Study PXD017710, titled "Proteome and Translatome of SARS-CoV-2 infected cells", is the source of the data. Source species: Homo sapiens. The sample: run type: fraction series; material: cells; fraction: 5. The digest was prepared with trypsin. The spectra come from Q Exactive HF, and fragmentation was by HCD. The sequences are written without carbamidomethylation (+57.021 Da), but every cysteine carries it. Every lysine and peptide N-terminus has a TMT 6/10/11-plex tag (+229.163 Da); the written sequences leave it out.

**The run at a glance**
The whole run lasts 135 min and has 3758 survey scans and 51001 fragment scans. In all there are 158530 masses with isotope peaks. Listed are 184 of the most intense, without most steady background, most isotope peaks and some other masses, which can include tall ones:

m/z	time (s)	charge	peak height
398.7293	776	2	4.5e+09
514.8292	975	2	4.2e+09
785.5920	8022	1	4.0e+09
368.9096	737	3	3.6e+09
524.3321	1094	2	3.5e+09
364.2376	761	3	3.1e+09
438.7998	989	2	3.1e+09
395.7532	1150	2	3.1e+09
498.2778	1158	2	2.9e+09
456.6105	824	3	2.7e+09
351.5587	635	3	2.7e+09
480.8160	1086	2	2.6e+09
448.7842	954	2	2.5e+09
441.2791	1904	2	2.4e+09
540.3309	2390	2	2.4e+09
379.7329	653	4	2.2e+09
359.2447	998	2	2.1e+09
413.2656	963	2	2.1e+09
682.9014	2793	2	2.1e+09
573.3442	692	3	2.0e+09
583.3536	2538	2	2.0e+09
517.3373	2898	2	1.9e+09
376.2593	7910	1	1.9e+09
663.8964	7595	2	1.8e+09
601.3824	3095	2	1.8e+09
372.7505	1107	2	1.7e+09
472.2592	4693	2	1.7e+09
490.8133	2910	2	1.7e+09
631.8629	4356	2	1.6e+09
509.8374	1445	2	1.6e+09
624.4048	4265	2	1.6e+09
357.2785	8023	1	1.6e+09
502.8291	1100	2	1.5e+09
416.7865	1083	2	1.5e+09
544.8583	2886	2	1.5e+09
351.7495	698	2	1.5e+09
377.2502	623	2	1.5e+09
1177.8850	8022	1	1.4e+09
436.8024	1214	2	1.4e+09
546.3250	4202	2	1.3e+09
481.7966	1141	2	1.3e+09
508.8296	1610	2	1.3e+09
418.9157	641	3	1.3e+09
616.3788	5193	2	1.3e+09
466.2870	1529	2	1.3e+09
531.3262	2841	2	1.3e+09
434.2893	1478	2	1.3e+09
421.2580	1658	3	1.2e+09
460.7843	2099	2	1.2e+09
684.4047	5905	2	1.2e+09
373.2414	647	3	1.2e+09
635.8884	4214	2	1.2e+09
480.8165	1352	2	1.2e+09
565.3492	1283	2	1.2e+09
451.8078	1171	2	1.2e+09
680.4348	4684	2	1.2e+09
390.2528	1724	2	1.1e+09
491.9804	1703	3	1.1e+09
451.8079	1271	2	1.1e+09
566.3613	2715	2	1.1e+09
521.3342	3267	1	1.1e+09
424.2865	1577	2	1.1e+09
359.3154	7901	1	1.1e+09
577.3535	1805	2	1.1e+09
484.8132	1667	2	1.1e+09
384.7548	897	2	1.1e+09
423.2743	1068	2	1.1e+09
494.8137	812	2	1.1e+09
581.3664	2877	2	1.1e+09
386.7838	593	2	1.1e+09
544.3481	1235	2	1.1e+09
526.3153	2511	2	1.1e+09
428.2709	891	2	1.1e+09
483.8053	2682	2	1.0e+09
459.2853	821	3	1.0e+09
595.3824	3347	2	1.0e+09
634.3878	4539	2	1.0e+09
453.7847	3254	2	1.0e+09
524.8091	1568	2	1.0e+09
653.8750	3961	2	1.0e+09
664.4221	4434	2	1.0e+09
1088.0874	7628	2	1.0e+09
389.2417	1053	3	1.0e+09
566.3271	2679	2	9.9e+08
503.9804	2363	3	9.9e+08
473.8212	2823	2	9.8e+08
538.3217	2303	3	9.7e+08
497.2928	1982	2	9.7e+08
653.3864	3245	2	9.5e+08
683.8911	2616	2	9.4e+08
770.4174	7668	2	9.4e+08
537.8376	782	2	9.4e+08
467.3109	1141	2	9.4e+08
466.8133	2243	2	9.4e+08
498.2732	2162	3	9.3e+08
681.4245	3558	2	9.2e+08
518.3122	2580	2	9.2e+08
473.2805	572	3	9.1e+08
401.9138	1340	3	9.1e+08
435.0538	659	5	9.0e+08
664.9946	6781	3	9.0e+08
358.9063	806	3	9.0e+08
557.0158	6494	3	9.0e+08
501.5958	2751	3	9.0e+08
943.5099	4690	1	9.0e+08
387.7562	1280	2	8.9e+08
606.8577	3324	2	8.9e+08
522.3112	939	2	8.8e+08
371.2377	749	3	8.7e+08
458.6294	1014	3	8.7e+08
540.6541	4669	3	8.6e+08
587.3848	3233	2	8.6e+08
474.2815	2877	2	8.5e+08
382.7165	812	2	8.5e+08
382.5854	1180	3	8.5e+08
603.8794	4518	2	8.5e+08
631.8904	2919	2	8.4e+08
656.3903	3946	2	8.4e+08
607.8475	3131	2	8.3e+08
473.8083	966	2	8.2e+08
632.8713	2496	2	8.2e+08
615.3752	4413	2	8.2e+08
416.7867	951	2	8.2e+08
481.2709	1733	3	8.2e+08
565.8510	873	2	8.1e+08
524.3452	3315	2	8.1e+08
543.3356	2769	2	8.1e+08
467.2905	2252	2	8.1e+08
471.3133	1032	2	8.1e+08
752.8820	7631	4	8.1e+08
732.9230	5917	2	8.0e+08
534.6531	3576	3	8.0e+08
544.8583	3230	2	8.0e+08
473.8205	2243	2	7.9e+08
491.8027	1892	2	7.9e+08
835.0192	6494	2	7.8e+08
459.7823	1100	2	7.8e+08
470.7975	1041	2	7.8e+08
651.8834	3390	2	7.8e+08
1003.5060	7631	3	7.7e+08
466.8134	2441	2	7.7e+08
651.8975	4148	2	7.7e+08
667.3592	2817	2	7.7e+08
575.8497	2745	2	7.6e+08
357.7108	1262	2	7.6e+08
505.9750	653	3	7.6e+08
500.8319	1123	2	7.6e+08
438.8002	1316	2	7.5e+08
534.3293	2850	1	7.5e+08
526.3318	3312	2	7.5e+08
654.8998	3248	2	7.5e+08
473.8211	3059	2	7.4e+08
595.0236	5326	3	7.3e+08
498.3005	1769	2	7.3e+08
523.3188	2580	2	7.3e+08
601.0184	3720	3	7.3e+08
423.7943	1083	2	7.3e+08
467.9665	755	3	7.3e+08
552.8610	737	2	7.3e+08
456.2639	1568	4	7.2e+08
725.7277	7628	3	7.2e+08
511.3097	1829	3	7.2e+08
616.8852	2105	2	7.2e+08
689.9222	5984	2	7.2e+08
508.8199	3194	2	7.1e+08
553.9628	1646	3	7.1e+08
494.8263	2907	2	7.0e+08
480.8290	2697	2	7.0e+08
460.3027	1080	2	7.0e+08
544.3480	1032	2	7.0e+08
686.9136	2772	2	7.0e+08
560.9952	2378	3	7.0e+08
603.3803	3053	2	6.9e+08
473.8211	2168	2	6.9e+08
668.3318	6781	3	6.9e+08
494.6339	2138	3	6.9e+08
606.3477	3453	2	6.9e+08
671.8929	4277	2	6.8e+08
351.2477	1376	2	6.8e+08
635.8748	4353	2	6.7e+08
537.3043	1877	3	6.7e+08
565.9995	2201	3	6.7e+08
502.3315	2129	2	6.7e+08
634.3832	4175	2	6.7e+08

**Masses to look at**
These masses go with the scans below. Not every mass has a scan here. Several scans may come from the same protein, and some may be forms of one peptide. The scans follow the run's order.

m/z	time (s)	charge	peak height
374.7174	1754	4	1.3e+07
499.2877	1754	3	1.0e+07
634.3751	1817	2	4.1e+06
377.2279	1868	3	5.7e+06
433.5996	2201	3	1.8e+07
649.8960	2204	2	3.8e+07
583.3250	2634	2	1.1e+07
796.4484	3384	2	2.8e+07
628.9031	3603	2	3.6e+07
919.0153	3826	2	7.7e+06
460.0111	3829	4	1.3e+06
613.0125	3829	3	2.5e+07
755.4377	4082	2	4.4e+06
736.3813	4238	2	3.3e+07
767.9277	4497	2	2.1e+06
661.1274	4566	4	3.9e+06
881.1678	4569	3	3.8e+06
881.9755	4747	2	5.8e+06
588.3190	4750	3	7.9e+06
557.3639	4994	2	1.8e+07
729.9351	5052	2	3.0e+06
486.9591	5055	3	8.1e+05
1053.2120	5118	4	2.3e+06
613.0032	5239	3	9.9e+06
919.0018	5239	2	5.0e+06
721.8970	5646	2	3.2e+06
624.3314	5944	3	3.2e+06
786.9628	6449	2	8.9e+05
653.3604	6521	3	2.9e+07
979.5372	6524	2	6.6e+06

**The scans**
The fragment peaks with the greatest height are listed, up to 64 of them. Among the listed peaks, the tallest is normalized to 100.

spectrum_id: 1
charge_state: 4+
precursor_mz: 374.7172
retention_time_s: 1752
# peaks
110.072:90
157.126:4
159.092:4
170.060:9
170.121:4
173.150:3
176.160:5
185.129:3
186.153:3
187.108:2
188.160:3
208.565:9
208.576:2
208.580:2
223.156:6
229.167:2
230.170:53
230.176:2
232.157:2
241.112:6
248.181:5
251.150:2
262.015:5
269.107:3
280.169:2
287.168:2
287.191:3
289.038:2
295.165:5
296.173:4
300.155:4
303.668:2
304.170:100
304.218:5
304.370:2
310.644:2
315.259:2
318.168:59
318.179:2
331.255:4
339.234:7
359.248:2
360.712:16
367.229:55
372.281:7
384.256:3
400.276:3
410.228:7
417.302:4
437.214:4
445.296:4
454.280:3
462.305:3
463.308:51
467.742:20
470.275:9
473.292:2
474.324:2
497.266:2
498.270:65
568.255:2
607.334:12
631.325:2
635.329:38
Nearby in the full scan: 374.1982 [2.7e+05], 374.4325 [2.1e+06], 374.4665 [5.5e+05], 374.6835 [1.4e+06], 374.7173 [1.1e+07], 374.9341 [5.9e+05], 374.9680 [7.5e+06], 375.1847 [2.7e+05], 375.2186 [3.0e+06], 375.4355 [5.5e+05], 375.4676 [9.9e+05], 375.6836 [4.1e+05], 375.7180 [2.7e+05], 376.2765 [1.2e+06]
Likeliest peptide: HMHIADVSK
Confidence: 99%
Could also be: -
Labelled peaks: imm. H = 110.07, int IA = 185.13, int VS = 187.11, int HI-CO = 223.16, intact tag = 230.17, y2(2+) = 232.16, int MH-CO = 241.11, int HI = 251.15, int MH = 269.11, int IAD = 300.16, b3(2+) = 318.17, a1 = 339.23, y1-NH3 = 359.25, b1 = 367.23, b5(2+) = 410.23, int HIAD = 437.21, y2-H2O = 445.30, y2 = 463.31, b6(2+) = 467.74, a2 = 470.28, b2 = 498.27, a3 = 607.33, b3 = 635.33

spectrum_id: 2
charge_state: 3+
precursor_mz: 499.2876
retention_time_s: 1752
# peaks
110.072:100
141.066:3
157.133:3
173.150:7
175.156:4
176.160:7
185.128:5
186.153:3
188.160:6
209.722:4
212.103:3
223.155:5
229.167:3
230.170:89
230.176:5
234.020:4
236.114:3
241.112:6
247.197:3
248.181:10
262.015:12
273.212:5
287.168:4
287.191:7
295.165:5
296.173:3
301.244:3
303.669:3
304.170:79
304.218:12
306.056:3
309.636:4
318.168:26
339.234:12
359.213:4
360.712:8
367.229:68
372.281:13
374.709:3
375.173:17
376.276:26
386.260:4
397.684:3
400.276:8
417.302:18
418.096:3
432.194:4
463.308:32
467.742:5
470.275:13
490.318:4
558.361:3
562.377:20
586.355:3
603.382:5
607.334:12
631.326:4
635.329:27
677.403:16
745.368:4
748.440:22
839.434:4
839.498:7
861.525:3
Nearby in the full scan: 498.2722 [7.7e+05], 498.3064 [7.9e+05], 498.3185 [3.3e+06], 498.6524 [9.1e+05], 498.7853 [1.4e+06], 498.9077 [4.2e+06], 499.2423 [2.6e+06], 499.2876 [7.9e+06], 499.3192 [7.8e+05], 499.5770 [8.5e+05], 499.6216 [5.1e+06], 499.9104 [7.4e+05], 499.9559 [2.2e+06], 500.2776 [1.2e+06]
Same neutral mass as scan 1, in a different charge state and at about the same time. The peaks in common include scan 1's b1, b3, b3(2+), b6(2+) and y2.
Likeliest peptide: HMHIADVSK
Confidence: 99%
Could also be: -
Labelled peaks: imm. H = 110.07, int IA-CO = 157.13, int IA = 185.13, y2-H2O(2+) = 223.16, intact tag = 230.17, b3(2+) = 318.17, a1 = 339.23, b1 = 367.23, b4(2+) = 374.71, y1 = 376.28, y2 = 463.31, b6(2+) = 467.74, a2 = 470.28, y3 = 562.38, a3 = 607.33, b3 = 635.33, y4 = 677.40, y5 = 748.44, y6 = 861.53

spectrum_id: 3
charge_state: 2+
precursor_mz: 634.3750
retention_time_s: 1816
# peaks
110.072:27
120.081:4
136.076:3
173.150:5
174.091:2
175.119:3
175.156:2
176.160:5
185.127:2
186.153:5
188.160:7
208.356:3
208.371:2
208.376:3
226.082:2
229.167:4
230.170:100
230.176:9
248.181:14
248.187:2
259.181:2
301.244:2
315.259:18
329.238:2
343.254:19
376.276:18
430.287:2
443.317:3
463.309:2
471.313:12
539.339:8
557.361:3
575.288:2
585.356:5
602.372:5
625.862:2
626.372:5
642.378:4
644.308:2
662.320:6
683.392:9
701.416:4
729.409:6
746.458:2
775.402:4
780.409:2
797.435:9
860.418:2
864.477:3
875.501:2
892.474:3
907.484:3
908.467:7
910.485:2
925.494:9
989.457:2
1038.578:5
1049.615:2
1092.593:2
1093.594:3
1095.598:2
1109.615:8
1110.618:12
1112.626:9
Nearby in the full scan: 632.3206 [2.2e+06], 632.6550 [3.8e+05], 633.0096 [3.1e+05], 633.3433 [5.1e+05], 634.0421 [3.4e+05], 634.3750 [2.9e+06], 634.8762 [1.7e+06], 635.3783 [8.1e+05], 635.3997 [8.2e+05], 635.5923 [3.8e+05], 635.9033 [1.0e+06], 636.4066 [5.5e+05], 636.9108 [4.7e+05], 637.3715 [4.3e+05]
Likeliest peptide: IQNGSYK
Confidence: 99%
Could also be: -
Labelled peaks: imm. Y = 136.08, intact tag = 230.17, a1 = 315.26, b1 = 343.25, y1 = 376.28, a2 = 443.32, b2 = 471.31, y2 = 539.34, a3 = 557.36, b3 = 585.36, p-NH3(2+) = 625.86, y3 = 626.37, b4 = 642.38, y4 = 683.39, a5 = 701.42, b5 = 729.41, y5-NH3 = 780.41, y5 = 797.44, a6 = 864.48, b6 = 892.47, y6-H2O = 907.48, y6-NH3 = 908.47, y6 = 925.49

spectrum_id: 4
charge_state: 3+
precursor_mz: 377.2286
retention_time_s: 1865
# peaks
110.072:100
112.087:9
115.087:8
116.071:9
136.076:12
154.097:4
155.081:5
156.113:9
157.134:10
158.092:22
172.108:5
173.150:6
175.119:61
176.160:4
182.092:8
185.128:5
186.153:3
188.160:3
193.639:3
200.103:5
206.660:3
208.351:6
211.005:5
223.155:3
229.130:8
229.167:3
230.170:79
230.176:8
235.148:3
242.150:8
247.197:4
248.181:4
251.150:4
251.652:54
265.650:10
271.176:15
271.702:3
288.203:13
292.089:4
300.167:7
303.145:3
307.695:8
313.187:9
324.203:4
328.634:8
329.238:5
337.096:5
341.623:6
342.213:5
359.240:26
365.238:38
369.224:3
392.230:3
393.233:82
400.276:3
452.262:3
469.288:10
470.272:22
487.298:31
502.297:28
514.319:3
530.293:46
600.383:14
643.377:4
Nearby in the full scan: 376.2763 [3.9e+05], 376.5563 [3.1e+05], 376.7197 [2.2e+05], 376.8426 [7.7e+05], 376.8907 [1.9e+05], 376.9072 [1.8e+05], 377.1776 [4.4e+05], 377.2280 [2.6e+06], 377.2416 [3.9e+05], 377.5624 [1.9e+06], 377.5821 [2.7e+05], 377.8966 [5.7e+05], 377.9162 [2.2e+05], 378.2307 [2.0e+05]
Likeliest peptide: YHLQALR
Confidence: 99%
Could also be: -
Labelled peaks: imm. H = 110.07, imm. R-NH3 = 112.09, imm. Y = 136.08, int AL-CO = 157.13, y1-NH3 = 158.09, int QA-CO = 172.11, y1 = 175.12, int AL = 185.13, int QA = 200.10, int HL-CO = 223.16, intact tag = 230.17, int LQ = 242.15, int HL = 251.15, b2(2+) = 265.65, y2-NH3 = 271.18, y2 = 288.20, b3-H2O(2+) = 313.19, y3-NH3 = 342.21, y3 = 359.24, a1 = 365.24, y6(2+) = 369.22, b1 = 393.23, y4-H2O = 469.29, y4-NH3 = 470.27, y4 = 487.30, a2 = 502.30, b2 = 530.29, y5 = 600.38, b3 = 643.38

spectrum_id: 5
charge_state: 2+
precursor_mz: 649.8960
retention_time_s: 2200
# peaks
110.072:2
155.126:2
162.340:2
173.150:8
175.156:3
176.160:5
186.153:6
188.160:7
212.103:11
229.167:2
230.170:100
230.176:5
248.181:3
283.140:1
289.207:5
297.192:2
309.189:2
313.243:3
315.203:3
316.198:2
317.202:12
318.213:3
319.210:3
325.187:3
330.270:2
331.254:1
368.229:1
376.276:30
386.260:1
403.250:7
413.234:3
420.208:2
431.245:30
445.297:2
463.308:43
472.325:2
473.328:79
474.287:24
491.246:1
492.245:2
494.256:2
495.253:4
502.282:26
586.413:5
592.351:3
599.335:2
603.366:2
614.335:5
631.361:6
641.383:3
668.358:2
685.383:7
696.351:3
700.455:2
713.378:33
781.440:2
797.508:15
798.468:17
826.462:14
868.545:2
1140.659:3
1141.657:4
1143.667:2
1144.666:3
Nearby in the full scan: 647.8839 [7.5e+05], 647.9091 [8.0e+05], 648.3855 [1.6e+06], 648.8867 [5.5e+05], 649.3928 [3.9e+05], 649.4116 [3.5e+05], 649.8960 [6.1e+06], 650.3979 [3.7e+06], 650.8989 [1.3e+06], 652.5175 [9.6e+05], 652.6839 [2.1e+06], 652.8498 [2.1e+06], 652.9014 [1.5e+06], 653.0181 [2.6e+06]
Likeliest peptide: SNAPNIPK
Confidence: 99%
Could also be: -
Labelled peaks: int PN = 212.10, intact tag = 230.17, int NAP = 283.14, a1 = 289.21, b1 = 317.20, int PNI = 325.19, y1 = 376.28, a2 = 403.25, b2-H2O = 413.23, b2 = 431.25, y2 = 473.33, a3 = 474.29, b3 = 502.28, y3 = 586.41, b4 = 599.34, p-NH3(2+) = 641.38, a5 = 685.38, b5-NH3 = 696.35, y4 = 700.46, b5 = 713.38, y5 = 797.51, a6 = 798.47, b6 = 826.46, y6 = 868.55

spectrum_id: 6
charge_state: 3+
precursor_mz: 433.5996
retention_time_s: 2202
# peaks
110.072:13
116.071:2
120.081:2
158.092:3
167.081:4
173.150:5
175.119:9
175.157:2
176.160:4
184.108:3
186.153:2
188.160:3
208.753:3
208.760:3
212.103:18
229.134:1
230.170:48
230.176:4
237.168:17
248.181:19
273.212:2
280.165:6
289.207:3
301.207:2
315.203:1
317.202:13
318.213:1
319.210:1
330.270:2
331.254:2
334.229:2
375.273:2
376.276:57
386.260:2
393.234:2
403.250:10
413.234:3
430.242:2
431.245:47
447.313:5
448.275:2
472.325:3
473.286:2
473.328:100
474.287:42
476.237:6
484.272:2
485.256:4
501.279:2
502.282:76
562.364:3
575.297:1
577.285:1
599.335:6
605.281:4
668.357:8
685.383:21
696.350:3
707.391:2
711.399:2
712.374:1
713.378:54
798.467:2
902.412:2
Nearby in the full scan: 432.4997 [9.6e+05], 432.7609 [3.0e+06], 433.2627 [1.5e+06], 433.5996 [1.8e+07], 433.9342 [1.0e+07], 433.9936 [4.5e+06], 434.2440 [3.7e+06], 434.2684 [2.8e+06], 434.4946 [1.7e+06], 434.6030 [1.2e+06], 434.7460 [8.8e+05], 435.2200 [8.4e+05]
Same neutral mass as scan 5, at another charge and at about the same time. Shared peaks include that scan's b1, b2, b3, b4, b5, y1 and y2.
Likeliest peptide: SNAPNIPK
Confidence: 99%
Could also be: -
Labelled peaks: int PN-CO = 184.11, int PN = 212.10, intact tag = 230.17, y2(2+) = 237.17, a1 = 289.21, b1 = 317.20, y1 = 376.28, a2 = 403.25, b2-H2O = 413.23, b2 = 431.25, y2 = 473.33, a3 = 474.29, b3-H2O = 484.27, b3-NH3 = 485.26, b3 = 502.28, b4 = 599.34, a5 = 685.38, b5-NH3 = 696.35, b5 = 713.38

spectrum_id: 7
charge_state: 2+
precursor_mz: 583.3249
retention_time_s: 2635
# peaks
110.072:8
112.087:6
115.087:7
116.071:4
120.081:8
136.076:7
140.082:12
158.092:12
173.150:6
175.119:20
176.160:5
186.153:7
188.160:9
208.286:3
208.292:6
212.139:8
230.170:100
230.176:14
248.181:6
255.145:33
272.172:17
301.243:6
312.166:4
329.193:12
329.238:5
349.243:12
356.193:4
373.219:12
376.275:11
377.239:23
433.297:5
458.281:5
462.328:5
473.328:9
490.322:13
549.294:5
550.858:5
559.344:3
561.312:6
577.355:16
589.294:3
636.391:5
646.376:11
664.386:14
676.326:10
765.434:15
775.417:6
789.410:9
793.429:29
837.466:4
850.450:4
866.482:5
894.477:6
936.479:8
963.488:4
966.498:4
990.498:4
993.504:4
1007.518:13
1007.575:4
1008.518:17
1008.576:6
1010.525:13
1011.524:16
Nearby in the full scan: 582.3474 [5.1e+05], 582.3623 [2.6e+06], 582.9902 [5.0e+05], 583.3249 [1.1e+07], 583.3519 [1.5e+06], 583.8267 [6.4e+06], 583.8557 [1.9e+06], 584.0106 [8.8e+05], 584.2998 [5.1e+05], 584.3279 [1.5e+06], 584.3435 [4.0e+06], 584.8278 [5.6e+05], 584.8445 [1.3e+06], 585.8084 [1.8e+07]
Likeliest peptide: FLSSETPR
Confidence: 99%
Could also be: -
Labelled peaks: imm. R-NH3 = 112.09, imm. F = 120.08, y1-NH3 = 158.09, y1 = 175.12, intact tag = 230.17, y2-NH3 = 255.15, y2 = 272.17, a1 = 349.24, y3-NH3 = 356.19, y3 = 373.22, b1 = 377.24, a2 = 462.33, b2 = 490.32, b3-H2O = 559.34, b3 = 577.36, y5 = 589.29, a4 = 636.39, b4-H2O = 646.38, b4 = 664.39, y6 = 676.33, a5 = 765.43, b5-H2O = 775.42, y7 = 789.41, b5 = 793.43, a6 = 866.48, b6 = 894.48

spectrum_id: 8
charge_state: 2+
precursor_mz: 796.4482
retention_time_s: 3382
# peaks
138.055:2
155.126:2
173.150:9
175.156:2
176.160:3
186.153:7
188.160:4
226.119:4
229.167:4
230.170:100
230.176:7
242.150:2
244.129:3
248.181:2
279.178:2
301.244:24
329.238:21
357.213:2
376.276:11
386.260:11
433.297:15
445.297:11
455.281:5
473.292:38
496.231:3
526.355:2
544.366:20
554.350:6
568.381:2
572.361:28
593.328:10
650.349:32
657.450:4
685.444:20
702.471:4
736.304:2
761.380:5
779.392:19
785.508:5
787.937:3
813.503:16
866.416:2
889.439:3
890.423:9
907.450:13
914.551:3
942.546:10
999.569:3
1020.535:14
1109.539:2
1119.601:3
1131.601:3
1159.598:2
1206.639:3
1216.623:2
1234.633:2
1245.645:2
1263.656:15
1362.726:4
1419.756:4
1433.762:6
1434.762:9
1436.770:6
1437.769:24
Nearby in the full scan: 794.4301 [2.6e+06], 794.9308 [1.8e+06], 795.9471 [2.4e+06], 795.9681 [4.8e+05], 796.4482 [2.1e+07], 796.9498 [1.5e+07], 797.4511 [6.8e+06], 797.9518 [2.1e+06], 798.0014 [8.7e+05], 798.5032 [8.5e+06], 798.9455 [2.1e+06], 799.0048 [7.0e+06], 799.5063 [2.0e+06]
Likeliest peptide: VGSVLQEGCGK
Confidence: 99%
Could also be: -
Labelled peaks: int GSV-H2O = 226.12, intact tag = 230.17, int LQ = 242.15, int GSV = 244.13, a1 = 301.24, b1 = 329.24, int GSVL = 357.21, y1 = 376.28, b2 = 386.26, y2 = 433.30, a3 = 445.30, b3-H2O = 455.28, b3 = 473.29, a4 = 544.37, b4-H2O = 554.35, b4 = 572.36, y3 = 593.33, y4 = 650.35, a5 = 657.45, b5 = 685.44, y5-H2O = 761.38, y5 = 779.39, a6 = 785.51, p-NH3(2+) = 787.94, b6 = 813.50, y6-H2O = 889.44, y6-NH3 = 890.42, y6 = 907.45, a7 = 914.55, b7 = 942.55, b8 = 999.57, y7 = 1020.54, y8 = 1119.60, a9 = 1131.60, b9 = 1159.60, y9 = 1206.64, b10 = 1216.62, y10-H2O = 1245.65, y10 = 1263.66

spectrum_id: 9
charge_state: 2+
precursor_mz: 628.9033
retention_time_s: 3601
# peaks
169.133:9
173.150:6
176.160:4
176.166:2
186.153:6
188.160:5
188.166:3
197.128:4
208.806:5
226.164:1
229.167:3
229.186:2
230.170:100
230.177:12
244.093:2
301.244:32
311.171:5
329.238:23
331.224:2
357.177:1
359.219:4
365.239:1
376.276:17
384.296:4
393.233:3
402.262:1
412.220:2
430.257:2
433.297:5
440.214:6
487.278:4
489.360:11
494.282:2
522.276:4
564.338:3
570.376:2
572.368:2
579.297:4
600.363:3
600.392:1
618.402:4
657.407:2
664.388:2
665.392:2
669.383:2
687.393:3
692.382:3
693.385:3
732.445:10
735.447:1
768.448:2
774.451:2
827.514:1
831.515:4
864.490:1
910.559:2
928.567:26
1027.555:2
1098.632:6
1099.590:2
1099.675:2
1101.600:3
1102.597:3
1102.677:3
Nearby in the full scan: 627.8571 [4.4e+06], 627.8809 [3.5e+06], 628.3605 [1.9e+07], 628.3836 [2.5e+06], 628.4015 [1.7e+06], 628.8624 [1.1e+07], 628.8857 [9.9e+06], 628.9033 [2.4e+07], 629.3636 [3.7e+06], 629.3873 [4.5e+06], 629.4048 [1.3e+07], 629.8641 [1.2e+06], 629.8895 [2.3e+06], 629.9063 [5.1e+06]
Likeliest peptide: VPVNELK
Confidence: 99%
Could also be: -
Labelled peaks: intact tag = 230.17, a1 = 301.24, int PVN = 311.17, b1 = 329.24, int NEL = 357.18, y1 = 376.28, int PVNE = 440.21, y2 = 489.36, y3-H2O = 600.39, y3 = 618.40, y4 = 732.45, b5 = 768.45, y5 = 831.52, y6-H2O = 910.56, y6 = 928.57

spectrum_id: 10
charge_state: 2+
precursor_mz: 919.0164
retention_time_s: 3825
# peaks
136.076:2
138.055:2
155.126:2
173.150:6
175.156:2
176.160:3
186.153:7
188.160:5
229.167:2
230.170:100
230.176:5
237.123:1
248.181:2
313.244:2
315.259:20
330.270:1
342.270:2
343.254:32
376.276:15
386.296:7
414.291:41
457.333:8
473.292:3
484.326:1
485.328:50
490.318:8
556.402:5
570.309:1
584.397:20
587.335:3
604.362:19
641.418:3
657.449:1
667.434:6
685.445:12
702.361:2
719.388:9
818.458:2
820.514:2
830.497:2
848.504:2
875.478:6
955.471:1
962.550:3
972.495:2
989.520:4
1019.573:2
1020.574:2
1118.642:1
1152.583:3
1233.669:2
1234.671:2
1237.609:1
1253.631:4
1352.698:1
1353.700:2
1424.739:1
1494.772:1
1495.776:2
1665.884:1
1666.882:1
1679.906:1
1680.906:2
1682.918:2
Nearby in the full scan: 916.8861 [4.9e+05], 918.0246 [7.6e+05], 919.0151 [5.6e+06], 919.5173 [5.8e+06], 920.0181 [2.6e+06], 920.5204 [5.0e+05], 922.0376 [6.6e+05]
Likeliest peptide: LAAVTYNGVDNNK
Confidence: 99%
Could also be: -
Labelled peaks: imm. Y = 136.08, intact tag = 230.17, a1 = 315.26, b1 = 343.25, y1 = 376.28, a2 = 386.30, b2 = 414.29, a3 = 457.33, y2-NH3 = 473.29, b3 = 485.33, y2 = 490.32, a4 = 556.40, b4 = 584.40, y3-NH3 = 587.34, y3 = 604.36, a5 = 657.45, b5-H2O = 667.43, b5 = 685.45, y4-NH3 = 702.36, y4 = 719.39, y5 = 818.46, a6 = 820.51, b6-H2O = 830.50, b6 = 848.50, y6 = 875.48, b7 = 962.55, y7-NH3 = 972.50, y7 = 989.52, b8 = 1019.57, b8+i = 1020.57, b9 = 1118.64, y8 = 1152.58, b10 = 1233.67, b10+i = 1234.67, y9 = 1253.63, y10 = 1352.70, y10+i = 1353.70, y12 = 1494.77

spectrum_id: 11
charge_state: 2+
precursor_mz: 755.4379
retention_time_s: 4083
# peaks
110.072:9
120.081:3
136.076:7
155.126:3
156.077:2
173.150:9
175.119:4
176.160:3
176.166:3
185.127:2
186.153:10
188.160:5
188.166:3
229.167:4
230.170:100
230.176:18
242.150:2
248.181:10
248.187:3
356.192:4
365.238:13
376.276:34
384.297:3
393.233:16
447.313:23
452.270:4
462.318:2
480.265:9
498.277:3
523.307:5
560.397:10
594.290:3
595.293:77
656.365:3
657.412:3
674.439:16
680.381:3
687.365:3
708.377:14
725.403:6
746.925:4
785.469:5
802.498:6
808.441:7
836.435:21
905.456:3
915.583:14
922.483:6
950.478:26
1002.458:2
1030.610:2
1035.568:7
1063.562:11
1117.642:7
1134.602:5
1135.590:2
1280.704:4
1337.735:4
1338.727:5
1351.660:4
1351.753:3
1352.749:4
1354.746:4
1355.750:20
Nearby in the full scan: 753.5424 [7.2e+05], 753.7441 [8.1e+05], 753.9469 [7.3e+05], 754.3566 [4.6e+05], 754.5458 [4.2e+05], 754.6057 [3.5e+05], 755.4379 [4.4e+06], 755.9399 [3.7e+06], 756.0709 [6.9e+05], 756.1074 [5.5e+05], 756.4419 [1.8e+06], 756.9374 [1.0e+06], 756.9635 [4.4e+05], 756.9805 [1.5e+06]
Likeliest peptide: YSDLQNLAK
Confidence: 99%
Could also be: -
Labelled peaks: imm. Y = 136.08, int LA = 185.13, intact tag = 230.17, int LQ = 242.15, int LQN = 356.19, a1 = 365.24, y1 = 376.28, b1 = 393.23, y2 = 447.31, a2 = 452.27, b2 = 480.27, y3 = 560.40, b3 = 595.29, y4-NH3 = 657.41, y4 = 674.44, a4 = 680.38, b4 = 708.38, p-NH3(2+) = 746.93, y5-NH3 = 785.47, y5 = 802.50, a5 = 808.44, b5 = 836.44, y6 = 915.58, a6 = 922.48, b6 = 950.48, y7 = 1030.61, a7 = 1035.57, b7 = 1063.56, y8 = 1117.64, b8 = 1134.60

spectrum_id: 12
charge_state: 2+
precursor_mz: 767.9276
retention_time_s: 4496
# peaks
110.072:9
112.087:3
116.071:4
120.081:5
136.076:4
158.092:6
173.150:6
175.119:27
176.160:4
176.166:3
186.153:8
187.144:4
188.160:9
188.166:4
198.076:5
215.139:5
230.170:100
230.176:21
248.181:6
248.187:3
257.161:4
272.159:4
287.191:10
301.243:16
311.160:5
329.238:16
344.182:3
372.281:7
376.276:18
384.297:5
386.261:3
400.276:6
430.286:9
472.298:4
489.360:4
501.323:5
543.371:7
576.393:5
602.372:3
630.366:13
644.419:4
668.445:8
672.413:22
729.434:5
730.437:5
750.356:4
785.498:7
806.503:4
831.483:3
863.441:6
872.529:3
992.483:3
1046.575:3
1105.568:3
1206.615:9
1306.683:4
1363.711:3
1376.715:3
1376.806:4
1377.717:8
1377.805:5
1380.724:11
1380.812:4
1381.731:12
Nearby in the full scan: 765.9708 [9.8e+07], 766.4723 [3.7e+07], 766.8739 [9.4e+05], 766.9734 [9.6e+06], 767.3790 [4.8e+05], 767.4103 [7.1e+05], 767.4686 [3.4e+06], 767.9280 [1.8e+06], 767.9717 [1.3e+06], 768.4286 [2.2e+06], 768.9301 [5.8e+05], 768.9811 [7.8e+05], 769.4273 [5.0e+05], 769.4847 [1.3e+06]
Likeliest peptide: VTLELSNGSMVR
Confidence: 99%
Could also be: -
Labelled peaks: imm. R-NH3 = 112.09, y1-NH3 = 158.09, y1 = 175.12, intact tag = 230.17, y2-NH3 = 257.16, a1 = 301.24, b1 = 329.24, int TLE = 344.18, b2 = 430.29, b3 = 543.37, a4 = 644.42, b4 = 672.41, y7 = 750.36, b5 = 785.50, y8 = 863.44, b6 = 872.53, y9 = 992.48, y10 = 1105.57, y11 = 1206.62

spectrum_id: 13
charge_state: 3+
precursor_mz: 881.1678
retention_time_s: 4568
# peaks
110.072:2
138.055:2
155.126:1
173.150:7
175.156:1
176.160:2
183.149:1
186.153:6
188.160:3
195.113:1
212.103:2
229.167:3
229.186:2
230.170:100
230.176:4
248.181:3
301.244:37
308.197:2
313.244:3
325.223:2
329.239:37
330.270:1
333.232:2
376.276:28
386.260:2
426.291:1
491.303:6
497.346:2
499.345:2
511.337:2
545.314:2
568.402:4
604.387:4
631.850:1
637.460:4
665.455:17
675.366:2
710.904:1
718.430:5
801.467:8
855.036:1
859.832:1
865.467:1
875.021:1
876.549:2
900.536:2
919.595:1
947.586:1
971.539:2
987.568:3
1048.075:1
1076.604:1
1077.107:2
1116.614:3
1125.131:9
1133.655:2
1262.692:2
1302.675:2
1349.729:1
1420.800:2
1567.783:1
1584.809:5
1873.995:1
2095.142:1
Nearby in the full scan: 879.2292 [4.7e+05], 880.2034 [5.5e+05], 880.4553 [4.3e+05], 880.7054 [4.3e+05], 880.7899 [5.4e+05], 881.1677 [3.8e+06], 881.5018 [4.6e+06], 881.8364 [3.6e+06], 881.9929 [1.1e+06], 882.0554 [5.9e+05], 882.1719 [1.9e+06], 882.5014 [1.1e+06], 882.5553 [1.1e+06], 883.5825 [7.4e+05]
Likeliest peptide: VPPIKPNAGEESVM[Oxidation]NLDK
Confidence: 90%
Could also be: -
Labelled peaks: intact tag = 230.17, a1 = 301.24, int PPI = 308.20, b1 = 329.24, y1 = 376.28, b2 = 426.29, y2 = 491.30, b5(2+) = 497.35, int PIK = 568.40, y3 = 604.39, int PPIK = 665.46, y4 = 718.43, y5-CH4SO = 801.47, p-CH4SO(3+) = 859.83, y5 = 865.47, int PPIKPN = 876.55, y6-CH4SO = 900.54, y7-CH4SO = 987.57, y8-CH4SO = 1116.61, y10-CH4SO = 1302.68, y13-CH4SO = 1584.81

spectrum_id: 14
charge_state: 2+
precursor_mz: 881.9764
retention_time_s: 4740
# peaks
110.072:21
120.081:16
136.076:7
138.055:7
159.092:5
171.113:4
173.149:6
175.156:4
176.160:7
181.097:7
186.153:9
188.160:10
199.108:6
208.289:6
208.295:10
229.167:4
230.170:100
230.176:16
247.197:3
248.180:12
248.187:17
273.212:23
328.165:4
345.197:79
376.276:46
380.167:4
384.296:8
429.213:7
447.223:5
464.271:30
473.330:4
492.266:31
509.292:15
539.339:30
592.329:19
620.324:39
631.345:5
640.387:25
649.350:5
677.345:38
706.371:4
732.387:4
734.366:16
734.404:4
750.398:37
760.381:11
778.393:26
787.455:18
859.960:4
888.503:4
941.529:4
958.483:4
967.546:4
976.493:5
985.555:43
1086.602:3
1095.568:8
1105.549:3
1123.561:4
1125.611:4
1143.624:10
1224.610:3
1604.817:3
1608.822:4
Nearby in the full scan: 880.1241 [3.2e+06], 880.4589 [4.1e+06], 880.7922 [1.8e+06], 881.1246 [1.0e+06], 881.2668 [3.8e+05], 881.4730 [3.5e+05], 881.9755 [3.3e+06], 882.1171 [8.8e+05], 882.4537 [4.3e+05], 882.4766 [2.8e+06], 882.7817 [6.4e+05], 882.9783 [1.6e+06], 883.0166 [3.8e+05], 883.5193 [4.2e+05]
Likeliest peptide: DFQGTPTFTYK
Confidence: 99%
Could also be: -
Labelled peaks: imm. F = 120.08, imm. Y = 136.08, int TP-CO = 171.11, int TP-H2O = 181.10, int TP = 199.11, intact tag = 230.17, b1 = 345.20, y1 = 376.28, int TPTF = 447.22, a2 = 464.27, b2 = 492.27, y2 = 539.34, a3 = 592.33, b3 = 620.32, y3 = 640.39, a4 = 649.35, b4 = 677.35, a5 = 750.40, b5-H2O = 760.38, b5 = 778.39, y4 = 787.46, y5 = 888.50, b7-H2O = 958.48, y6-H2O = 967.55, b7 = 976.49, y6 = 985.56, y7 = 1086.60, a8 = 1095.57, b8-H2O = 1105.55, b8 = 1123.56, y8-H2O = 1125.61, y8 = 1143.62, b9 = 1224.61

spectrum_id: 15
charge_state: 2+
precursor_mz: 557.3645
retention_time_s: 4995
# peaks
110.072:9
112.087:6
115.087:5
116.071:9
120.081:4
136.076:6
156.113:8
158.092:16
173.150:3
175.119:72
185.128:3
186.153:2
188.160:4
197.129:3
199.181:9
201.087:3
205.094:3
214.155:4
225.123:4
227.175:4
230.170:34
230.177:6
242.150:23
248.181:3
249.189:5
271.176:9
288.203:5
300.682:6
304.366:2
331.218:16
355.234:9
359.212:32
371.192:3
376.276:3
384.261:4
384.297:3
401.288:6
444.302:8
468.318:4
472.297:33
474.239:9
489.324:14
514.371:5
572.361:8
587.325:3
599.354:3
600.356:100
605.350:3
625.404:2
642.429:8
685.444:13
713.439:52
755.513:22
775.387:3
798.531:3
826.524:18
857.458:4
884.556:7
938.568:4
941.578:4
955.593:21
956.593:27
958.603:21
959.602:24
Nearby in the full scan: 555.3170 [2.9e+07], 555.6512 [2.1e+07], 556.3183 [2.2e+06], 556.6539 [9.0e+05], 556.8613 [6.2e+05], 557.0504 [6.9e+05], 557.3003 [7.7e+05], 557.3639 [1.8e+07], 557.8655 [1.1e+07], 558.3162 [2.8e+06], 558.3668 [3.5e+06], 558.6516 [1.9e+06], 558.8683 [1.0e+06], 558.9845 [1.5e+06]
Likeliest peptide: EIQILLR
Confidence: 90%
Could also be: EIQLLLR (5%)
Labelled peaks, taking the likeliest candidate: imm. R-NH3 = 112.09, y1-NH3 = 158.09, y1 = 175.12, int IL-CO = 199.18, int IQ-CO = 214.16, int IL = 227.18, intact tag = 230.17, int IQ = 242.15, y2-NH3 = 271.18, y2 = 288.20, a1 = 331.22, int IQI = 355.23, b1 = 359.21, y3-NH3 = 384.26, y3 = 401.29, a2 = 444.30, int IQIL = 468.32, b2 = 472.30, y4 = 514.37, a3 = 572.36, b3 = 600.36, y5-NH3 = 625.40, y5 = 642.43, a4 = 685.44, b4 = 713.44, y6 = 755.51, a5 = 798.53, b5 = 826.52

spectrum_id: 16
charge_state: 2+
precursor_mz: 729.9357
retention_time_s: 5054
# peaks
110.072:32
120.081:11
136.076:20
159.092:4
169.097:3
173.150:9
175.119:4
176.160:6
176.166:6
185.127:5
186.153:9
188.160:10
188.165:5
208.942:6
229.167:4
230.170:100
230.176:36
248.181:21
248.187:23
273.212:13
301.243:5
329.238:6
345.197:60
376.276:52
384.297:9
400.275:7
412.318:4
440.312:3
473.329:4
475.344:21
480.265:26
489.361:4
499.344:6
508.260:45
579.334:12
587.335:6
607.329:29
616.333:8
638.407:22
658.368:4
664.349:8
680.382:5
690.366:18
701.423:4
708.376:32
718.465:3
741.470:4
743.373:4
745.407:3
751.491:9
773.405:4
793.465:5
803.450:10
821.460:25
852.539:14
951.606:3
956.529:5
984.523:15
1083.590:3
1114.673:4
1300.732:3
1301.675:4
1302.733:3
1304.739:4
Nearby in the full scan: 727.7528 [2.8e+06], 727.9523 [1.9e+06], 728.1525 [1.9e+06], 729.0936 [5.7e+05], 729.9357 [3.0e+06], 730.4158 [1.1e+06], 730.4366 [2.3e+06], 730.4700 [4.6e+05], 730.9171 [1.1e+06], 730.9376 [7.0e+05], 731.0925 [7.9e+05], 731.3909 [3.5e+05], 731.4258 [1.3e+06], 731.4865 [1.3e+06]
Likeliest peptide: DYVTLYVK
Confidence: 99%
Could also be: -
Labelled peaks: imm. Y = 136.08, intact tag = 230.17, b1 = 345.20, y1 = 376.28, y2 = 475.34, a2 = 480.27, b2 = 508.26, a3 = 579.33, b3 = 607.33, y3 = 638.41, a4 = 680.38, b4-H2O = 690.37, b4 = 708.38, y4 = 751.49, a5 = 793.47, b5-H2O = 803.45, b5 = 821.46, y5 = 852.54, y6 = 951.61, a6 = 956.53, b6 = 984.52, b7 = 1083.59, y7 = 1114.67

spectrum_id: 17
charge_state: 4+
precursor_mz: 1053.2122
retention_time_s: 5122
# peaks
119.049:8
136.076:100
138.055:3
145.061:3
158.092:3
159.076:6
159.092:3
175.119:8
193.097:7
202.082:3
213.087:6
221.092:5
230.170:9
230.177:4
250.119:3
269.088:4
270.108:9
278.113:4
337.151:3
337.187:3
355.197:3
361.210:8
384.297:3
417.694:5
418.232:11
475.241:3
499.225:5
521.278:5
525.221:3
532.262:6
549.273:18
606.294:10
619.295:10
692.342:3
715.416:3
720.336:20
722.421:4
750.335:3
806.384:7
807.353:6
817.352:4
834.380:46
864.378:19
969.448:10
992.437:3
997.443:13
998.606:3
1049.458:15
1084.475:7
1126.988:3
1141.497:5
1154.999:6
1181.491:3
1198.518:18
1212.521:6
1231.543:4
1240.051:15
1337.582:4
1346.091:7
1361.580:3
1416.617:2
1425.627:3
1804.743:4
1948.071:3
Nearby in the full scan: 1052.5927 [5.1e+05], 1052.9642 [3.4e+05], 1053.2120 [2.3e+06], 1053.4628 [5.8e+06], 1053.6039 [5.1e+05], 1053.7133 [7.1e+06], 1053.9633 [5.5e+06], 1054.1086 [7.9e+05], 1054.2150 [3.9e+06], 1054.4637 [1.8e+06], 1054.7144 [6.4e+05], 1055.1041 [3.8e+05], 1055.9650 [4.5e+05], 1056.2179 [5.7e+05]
Likeliest peptide: unassigned

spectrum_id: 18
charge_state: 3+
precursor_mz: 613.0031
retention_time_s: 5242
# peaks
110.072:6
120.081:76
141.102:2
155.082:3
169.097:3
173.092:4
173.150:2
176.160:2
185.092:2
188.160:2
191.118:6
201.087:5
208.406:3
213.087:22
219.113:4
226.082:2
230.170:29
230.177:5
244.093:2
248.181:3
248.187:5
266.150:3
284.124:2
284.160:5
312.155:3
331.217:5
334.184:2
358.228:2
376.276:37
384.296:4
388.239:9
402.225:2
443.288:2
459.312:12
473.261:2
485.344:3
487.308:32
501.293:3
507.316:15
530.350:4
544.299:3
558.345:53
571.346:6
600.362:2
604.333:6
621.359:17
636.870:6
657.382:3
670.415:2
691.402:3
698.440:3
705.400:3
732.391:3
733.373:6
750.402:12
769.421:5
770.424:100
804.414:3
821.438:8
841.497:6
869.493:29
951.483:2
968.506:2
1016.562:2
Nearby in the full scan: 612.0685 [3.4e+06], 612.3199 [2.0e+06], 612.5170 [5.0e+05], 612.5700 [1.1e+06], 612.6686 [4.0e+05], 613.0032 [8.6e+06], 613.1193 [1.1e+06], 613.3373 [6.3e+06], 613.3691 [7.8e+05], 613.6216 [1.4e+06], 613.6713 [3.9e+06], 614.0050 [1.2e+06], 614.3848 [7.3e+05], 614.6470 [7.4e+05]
Likeliest peptide: TGVAPDVFAENMK
Confidence: 99%
Could also be: -
Labelled peaks: imm. F = 120.08, int AP-CO = 141.10, int AP = 169.10, int AE-CO = 173.09, int PD-CO = 185.09, int FA-CO = 191.12, int AE = 201.09, int PD = 213.09, int FA = 219.11, int EN-H2O = 226.08, intact tag = 230.17, int EN = 244.09, int APD = 284.12, int PDV = 312.16, b1 = 331.22, y1 = 376.28, b2 = 388.24, a3 = 459.31, b3 = 487.31, y2 = 507.32, a4 = 530.35, b4 = 558.35, y3-NH3 = 604.33, y3 = 621.36, y4-H2O = 732.39, y4-NH3 = 733.37, y4 = 750.40, b6 = 770.42, y5-NH3 = 804.41, y5 = 821.44, a7 = 841.50, b7 = 869.49, y6-NH3 = 951.48, y6 = 968.51, b8 = 1016.56

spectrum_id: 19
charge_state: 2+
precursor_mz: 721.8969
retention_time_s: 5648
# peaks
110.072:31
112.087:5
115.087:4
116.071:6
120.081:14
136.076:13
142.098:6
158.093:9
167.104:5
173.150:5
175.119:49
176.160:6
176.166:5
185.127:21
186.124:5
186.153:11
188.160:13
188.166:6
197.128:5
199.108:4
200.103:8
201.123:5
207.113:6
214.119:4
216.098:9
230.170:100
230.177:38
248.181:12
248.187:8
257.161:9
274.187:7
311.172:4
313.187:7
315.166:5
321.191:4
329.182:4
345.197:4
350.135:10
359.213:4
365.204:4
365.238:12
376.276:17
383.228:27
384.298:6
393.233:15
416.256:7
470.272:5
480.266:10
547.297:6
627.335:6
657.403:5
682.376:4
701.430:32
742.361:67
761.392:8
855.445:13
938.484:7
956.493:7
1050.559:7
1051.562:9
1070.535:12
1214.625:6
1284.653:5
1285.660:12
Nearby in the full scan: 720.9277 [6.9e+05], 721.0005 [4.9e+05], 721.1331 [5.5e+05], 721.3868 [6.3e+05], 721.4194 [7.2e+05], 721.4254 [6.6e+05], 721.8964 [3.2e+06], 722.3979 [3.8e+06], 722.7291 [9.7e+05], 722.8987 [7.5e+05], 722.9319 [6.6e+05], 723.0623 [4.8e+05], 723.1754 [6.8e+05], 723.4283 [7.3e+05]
Likeliest peptide: YSFDITNVVR
Confidence: 99%
Could also be: -
Labelled peaks: imm. R-NH3 = 112.09, imm. F = 120.08, imm. Y = 136.08, y1-NH3 = 158.09, y1 = 175.12, intact tag = 230.17, y2-NH3 = 257.16, y2 = 274.19, int ITN-H2O = 311.17, int NVV = 313.19, int TNV = 315.17, int ITN = 329.18, int SFD = 350.14, a1 = 365.24, b1 = 393.23, y4-NH3 = 470.27, b2 = 480.27, b3 = 627.34, y6 = 701.43, b4 = 742.36, b5 = 855.45, b6-H2O = 938.48, b6 = 956.49, y9 = 1050.56, y9+i = 1051.56, b7 = 1070.54

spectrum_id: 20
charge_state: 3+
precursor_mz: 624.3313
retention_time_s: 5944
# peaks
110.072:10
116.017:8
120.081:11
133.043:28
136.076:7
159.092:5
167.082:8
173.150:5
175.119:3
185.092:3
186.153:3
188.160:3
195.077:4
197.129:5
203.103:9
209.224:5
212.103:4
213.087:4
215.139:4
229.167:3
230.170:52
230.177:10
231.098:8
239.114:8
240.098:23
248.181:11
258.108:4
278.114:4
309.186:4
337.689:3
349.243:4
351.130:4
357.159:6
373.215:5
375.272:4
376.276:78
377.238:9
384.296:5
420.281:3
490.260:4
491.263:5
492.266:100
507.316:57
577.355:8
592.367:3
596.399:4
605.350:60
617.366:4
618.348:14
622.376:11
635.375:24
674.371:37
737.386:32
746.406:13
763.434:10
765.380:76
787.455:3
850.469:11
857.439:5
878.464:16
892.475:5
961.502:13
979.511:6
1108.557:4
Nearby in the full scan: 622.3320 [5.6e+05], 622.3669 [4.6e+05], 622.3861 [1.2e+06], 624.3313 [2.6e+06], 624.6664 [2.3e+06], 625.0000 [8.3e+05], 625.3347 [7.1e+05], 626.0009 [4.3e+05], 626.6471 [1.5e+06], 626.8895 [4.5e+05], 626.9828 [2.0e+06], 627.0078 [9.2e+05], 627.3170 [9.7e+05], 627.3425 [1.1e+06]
Likeliest peptide: FDLCLTEQQMK
Confidence: 99%
Could also be: -
Labelled peaks: imm. F = 120.08, imm. C(cam) = 133.04, int LT-H2O = 197.13, int TE-CO = 203.10, int TE-H2O = 213.09, int LT = 215.14, intact tag = 230.17, int TE = 231.10, int EQ-H2O = 240.10, int EQ = 258.11, a1 = 349.24, y1 = 376.28, b1 = 377.24, b2 = 492.27, y2 = 507.32, a3 = 577.36, b3 = 605.35, y3-H2O = 617.37, y3-NH3 = 618.35, y3 = 635.38, a4 = 737.39, y4-NH3 = 746.41, y4 = 763.43, b4 = 765.38, a5 = 850.47, b5 = 878.46, y5 = 892.48, b6-H2O = 961.50, b6 = 979.51, b7 = 1108.56

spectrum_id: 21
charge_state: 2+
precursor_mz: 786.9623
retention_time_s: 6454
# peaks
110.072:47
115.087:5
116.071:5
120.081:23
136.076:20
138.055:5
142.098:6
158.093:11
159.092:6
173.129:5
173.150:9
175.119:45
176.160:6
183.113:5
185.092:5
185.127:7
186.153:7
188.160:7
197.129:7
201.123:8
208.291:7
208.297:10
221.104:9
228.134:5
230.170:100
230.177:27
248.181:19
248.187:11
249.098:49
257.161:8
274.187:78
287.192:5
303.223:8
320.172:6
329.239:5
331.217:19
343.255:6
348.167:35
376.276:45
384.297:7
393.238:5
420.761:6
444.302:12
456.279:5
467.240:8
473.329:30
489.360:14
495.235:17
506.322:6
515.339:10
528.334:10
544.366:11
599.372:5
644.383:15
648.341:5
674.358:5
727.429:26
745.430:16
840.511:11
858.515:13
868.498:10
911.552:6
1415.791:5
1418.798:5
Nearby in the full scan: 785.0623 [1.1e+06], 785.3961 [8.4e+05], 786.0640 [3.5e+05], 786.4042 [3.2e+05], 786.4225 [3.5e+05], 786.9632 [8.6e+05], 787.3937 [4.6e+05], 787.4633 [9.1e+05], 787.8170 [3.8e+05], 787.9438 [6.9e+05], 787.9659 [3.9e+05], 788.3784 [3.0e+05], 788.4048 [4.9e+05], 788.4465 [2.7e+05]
Likeliest peptide: TLAETLVNLDVR
Confidence: 99%
Could also be: -
Labelled peaks: y1-NH3 = 158.09, y1 = 175.12, intact tag = 230.17, y2-NH3 = 257.16, y2 = 274.19, a1 = 303.22, b1 = 331.22, b2 = 444.30, b3 = 515.34, b4 = 644.38, b5 = 745.43, b6-H2O = 840.51, b6 = 858.52

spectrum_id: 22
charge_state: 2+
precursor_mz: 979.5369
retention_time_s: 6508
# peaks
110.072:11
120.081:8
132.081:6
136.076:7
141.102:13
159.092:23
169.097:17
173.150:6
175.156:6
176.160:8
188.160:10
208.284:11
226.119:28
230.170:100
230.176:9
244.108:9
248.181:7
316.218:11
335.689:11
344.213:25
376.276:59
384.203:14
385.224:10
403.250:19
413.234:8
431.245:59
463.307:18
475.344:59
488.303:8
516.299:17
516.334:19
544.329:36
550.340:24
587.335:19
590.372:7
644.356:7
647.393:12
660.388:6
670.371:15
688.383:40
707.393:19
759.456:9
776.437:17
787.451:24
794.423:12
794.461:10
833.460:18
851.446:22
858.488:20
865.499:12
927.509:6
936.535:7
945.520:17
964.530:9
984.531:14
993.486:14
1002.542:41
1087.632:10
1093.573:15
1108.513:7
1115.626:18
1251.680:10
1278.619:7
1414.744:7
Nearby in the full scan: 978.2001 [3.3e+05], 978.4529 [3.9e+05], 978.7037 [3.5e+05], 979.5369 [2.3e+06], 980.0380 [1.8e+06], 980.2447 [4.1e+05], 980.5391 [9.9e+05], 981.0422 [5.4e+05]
Likeliest peptide: NSIYSGLEAFGDVK
Confidence: 99%
Could also be: -
Labelled peaks: imm. F = 120.08, imm. Y = 136.08, intact tag = 230.17, a1 = 316.22, b1 = 344.21, y1 = 376.28, a2 = 403.25, b2-H2O = 413.23, b2 = 431.25, y2 = 475.34, a3 = 516.33, b3 = 544.33, y3 = 590.37, y4 = 647.39, b4 = 707.39, b5 = 794.42, y5 = 794.46, b6 = 851.45, y6 = 865.50, a7 = 936.54, b7 = 964.53, b8 = 1093.57, y10 = 1251.68, y11 = 1414.74

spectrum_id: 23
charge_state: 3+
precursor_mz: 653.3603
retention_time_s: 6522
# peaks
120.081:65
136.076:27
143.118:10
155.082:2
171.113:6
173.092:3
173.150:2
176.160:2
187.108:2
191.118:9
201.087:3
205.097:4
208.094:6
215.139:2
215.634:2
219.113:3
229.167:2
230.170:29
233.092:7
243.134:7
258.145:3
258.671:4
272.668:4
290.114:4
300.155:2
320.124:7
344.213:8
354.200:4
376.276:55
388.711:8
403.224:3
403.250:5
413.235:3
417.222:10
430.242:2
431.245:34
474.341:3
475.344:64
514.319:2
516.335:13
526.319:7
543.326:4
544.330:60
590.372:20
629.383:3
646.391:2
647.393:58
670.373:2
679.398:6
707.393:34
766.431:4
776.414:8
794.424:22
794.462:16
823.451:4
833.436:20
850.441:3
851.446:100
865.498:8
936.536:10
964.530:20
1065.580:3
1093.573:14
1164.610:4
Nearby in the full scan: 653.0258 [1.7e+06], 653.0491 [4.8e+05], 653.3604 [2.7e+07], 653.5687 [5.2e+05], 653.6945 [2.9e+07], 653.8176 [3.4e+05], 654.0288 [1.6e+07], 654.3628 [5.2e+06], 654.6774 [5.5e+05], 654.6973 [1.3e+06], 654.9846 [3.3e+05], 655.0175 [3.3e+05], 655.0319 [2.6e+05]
The same neutral mass as scan 22, at another charge and at about the same time. Recurring here: that scan's b7, b8, y1, y2, y3, y4, y5 and y6.
Likeliest peptide: NSIYSGLEAFGDVK
Confidence: 99%
Could also be: -
Labelled peaks: imm. F = 120.08, imm. Y = 136.08, int GL-CO = 143.12, int GL = 171.11, int EA-CO = 173.09, int AF-CO = 191.12, int EA = 201.09, int FG = 205.10, int LE-CO = 215.14, int AF = 219.11, intact tag = 230.17, int LE = 243.13, int SGL = 258.15, int GLE = 300.16, int FGD = 320.12, b1 = 344.21, y1 = 376.28, a2 = 403.25, b2-H2O = 413.24, b2 = 431.25, y2 = 475.34, a3 = 516.34, b3-H2O = 526.32, b3 = 544.33, y3 = 590.37, y4-H2O = 629.38, y4 = 647.39, a4 = 679.40, b4 = 707.39, a5 = 766.43, b5-H2O = 776.41, b5 = 794.42, y5 = 794.46, a6 = 823.45, b6-H2O = 833.44, b6 = 851.45, y6 = 865.50, a7 = 936.54, b7 = 964.53, a8 = 1065.58, b8 = 1093.57, b9 = 1164.61

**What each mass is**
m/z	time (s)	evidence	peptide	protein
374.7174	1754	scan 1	HMHIADVSK	STXBP2
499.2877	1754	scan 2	HMHIADVSK	STXBP2
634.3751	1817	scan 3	IQNGSYK	PBRM1
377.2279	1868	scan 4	YHLQALR	ANAPC1
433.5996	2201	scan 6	SNAPNIPK	OSTC
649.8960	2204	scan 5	SNAPNIPK	OSTC
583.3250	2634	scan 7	FLSSETPR	ACSF3
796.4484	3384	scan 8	VGSVLQEGCGK	SDHA
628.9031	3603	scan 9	VPVNELK	MRPL19
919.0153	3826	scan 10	LAAVTYNGVDNNK	SEPTIN7
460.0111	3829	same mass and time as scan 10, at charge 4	LAAVTYNGVDNNK	SEPTIN7
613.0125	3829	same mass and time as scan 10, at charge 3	LAAVTYNGVDNNK	SEPTIN7
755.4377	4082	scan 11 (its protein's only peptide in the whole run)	YSDLQNLAK	NUSAP1 (rests on one peptide)
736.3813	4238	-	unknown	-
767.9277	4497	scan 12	VTLELSNGSMVR	ANAPC1
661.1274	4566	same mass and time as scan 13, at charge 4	VPPIKPNAGEESVM[Oxidation]NLDK	SDHA
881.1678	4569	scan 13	VPPIKPNAGEESVM[Oxidation]NLDK	SDHA
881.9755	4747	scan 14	DFQGTPTFTYK	STXBP2
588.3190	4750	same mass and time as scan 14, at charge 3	DFQGTPTFTYK	STXBP2
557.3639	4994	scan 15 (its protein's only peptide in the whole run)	EIQILLR	MAPK3 (or a close relative) (rests on one peptide)
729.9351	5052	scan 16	DYVTLYVK	MANBA
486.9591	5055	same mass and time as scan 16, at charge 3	DYVTLYVK	MANBA
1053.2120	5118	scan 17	unknown	-
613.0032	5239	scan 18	TGVAPDVFAENMK	HMGCS1
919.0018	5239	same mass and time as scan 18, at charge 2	TGVAPDVFAENMK	HMGCS1
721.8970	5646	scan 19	YSFDITNVVR	MANBA
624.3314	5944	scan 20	FDLCLTEQQMK	MRPL19
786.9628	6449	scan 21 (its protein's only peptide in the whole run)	TLAETLVNLDVR	ANKRD52 (rests on one peptide)
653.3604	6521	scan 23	NSIYSGLEAFGDVK	HMGCS1
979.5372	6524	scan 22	NSIYSGLEAFGDVK	HMGCS1

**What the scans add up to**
- Scans 1, 2 and 14: 2 peptides of Syntaxin-binding protein 2 (STXBP2, Q15833). These scans cover residues 90-100 and 293-301 of its 593 residues.
- Scans 4 and 12: 2 peptides of Anaphase-promoting complex subunit 1 (ANAPC1, Q9H1A4). These scans cover residues 595-606 and 1601-1607 of its 1944 residues.
- Scans 8 and 13: 2 peptides of Succinate dehydrogenase [ubiquinone] flavoprotein subunit, mitochondrial (SDHA, P31040). These scans cover residues 481-498 and 528-538 of its 664 residues.
- Scans 9 and 20: 2 peptides of Large ribosomal subunit protein bL19m (MRPL19, P49406). These scans cover residues 215-221 and 245-255 of its 292 residues.
- Scans 16 and 19: 2 peptides of Beta-mannosidase (MANBA, O00462). These scans cover residues 126-135 and 480-487 of its 879 residues.
- Scans 18, 22 and 23: 2 peptides of Hydroxymethylglutaryl-CoA synthase, cytoplasmic (HMGCS1, Q01581). These scans cover residues 292-305 and 416-428 of its 520 residues.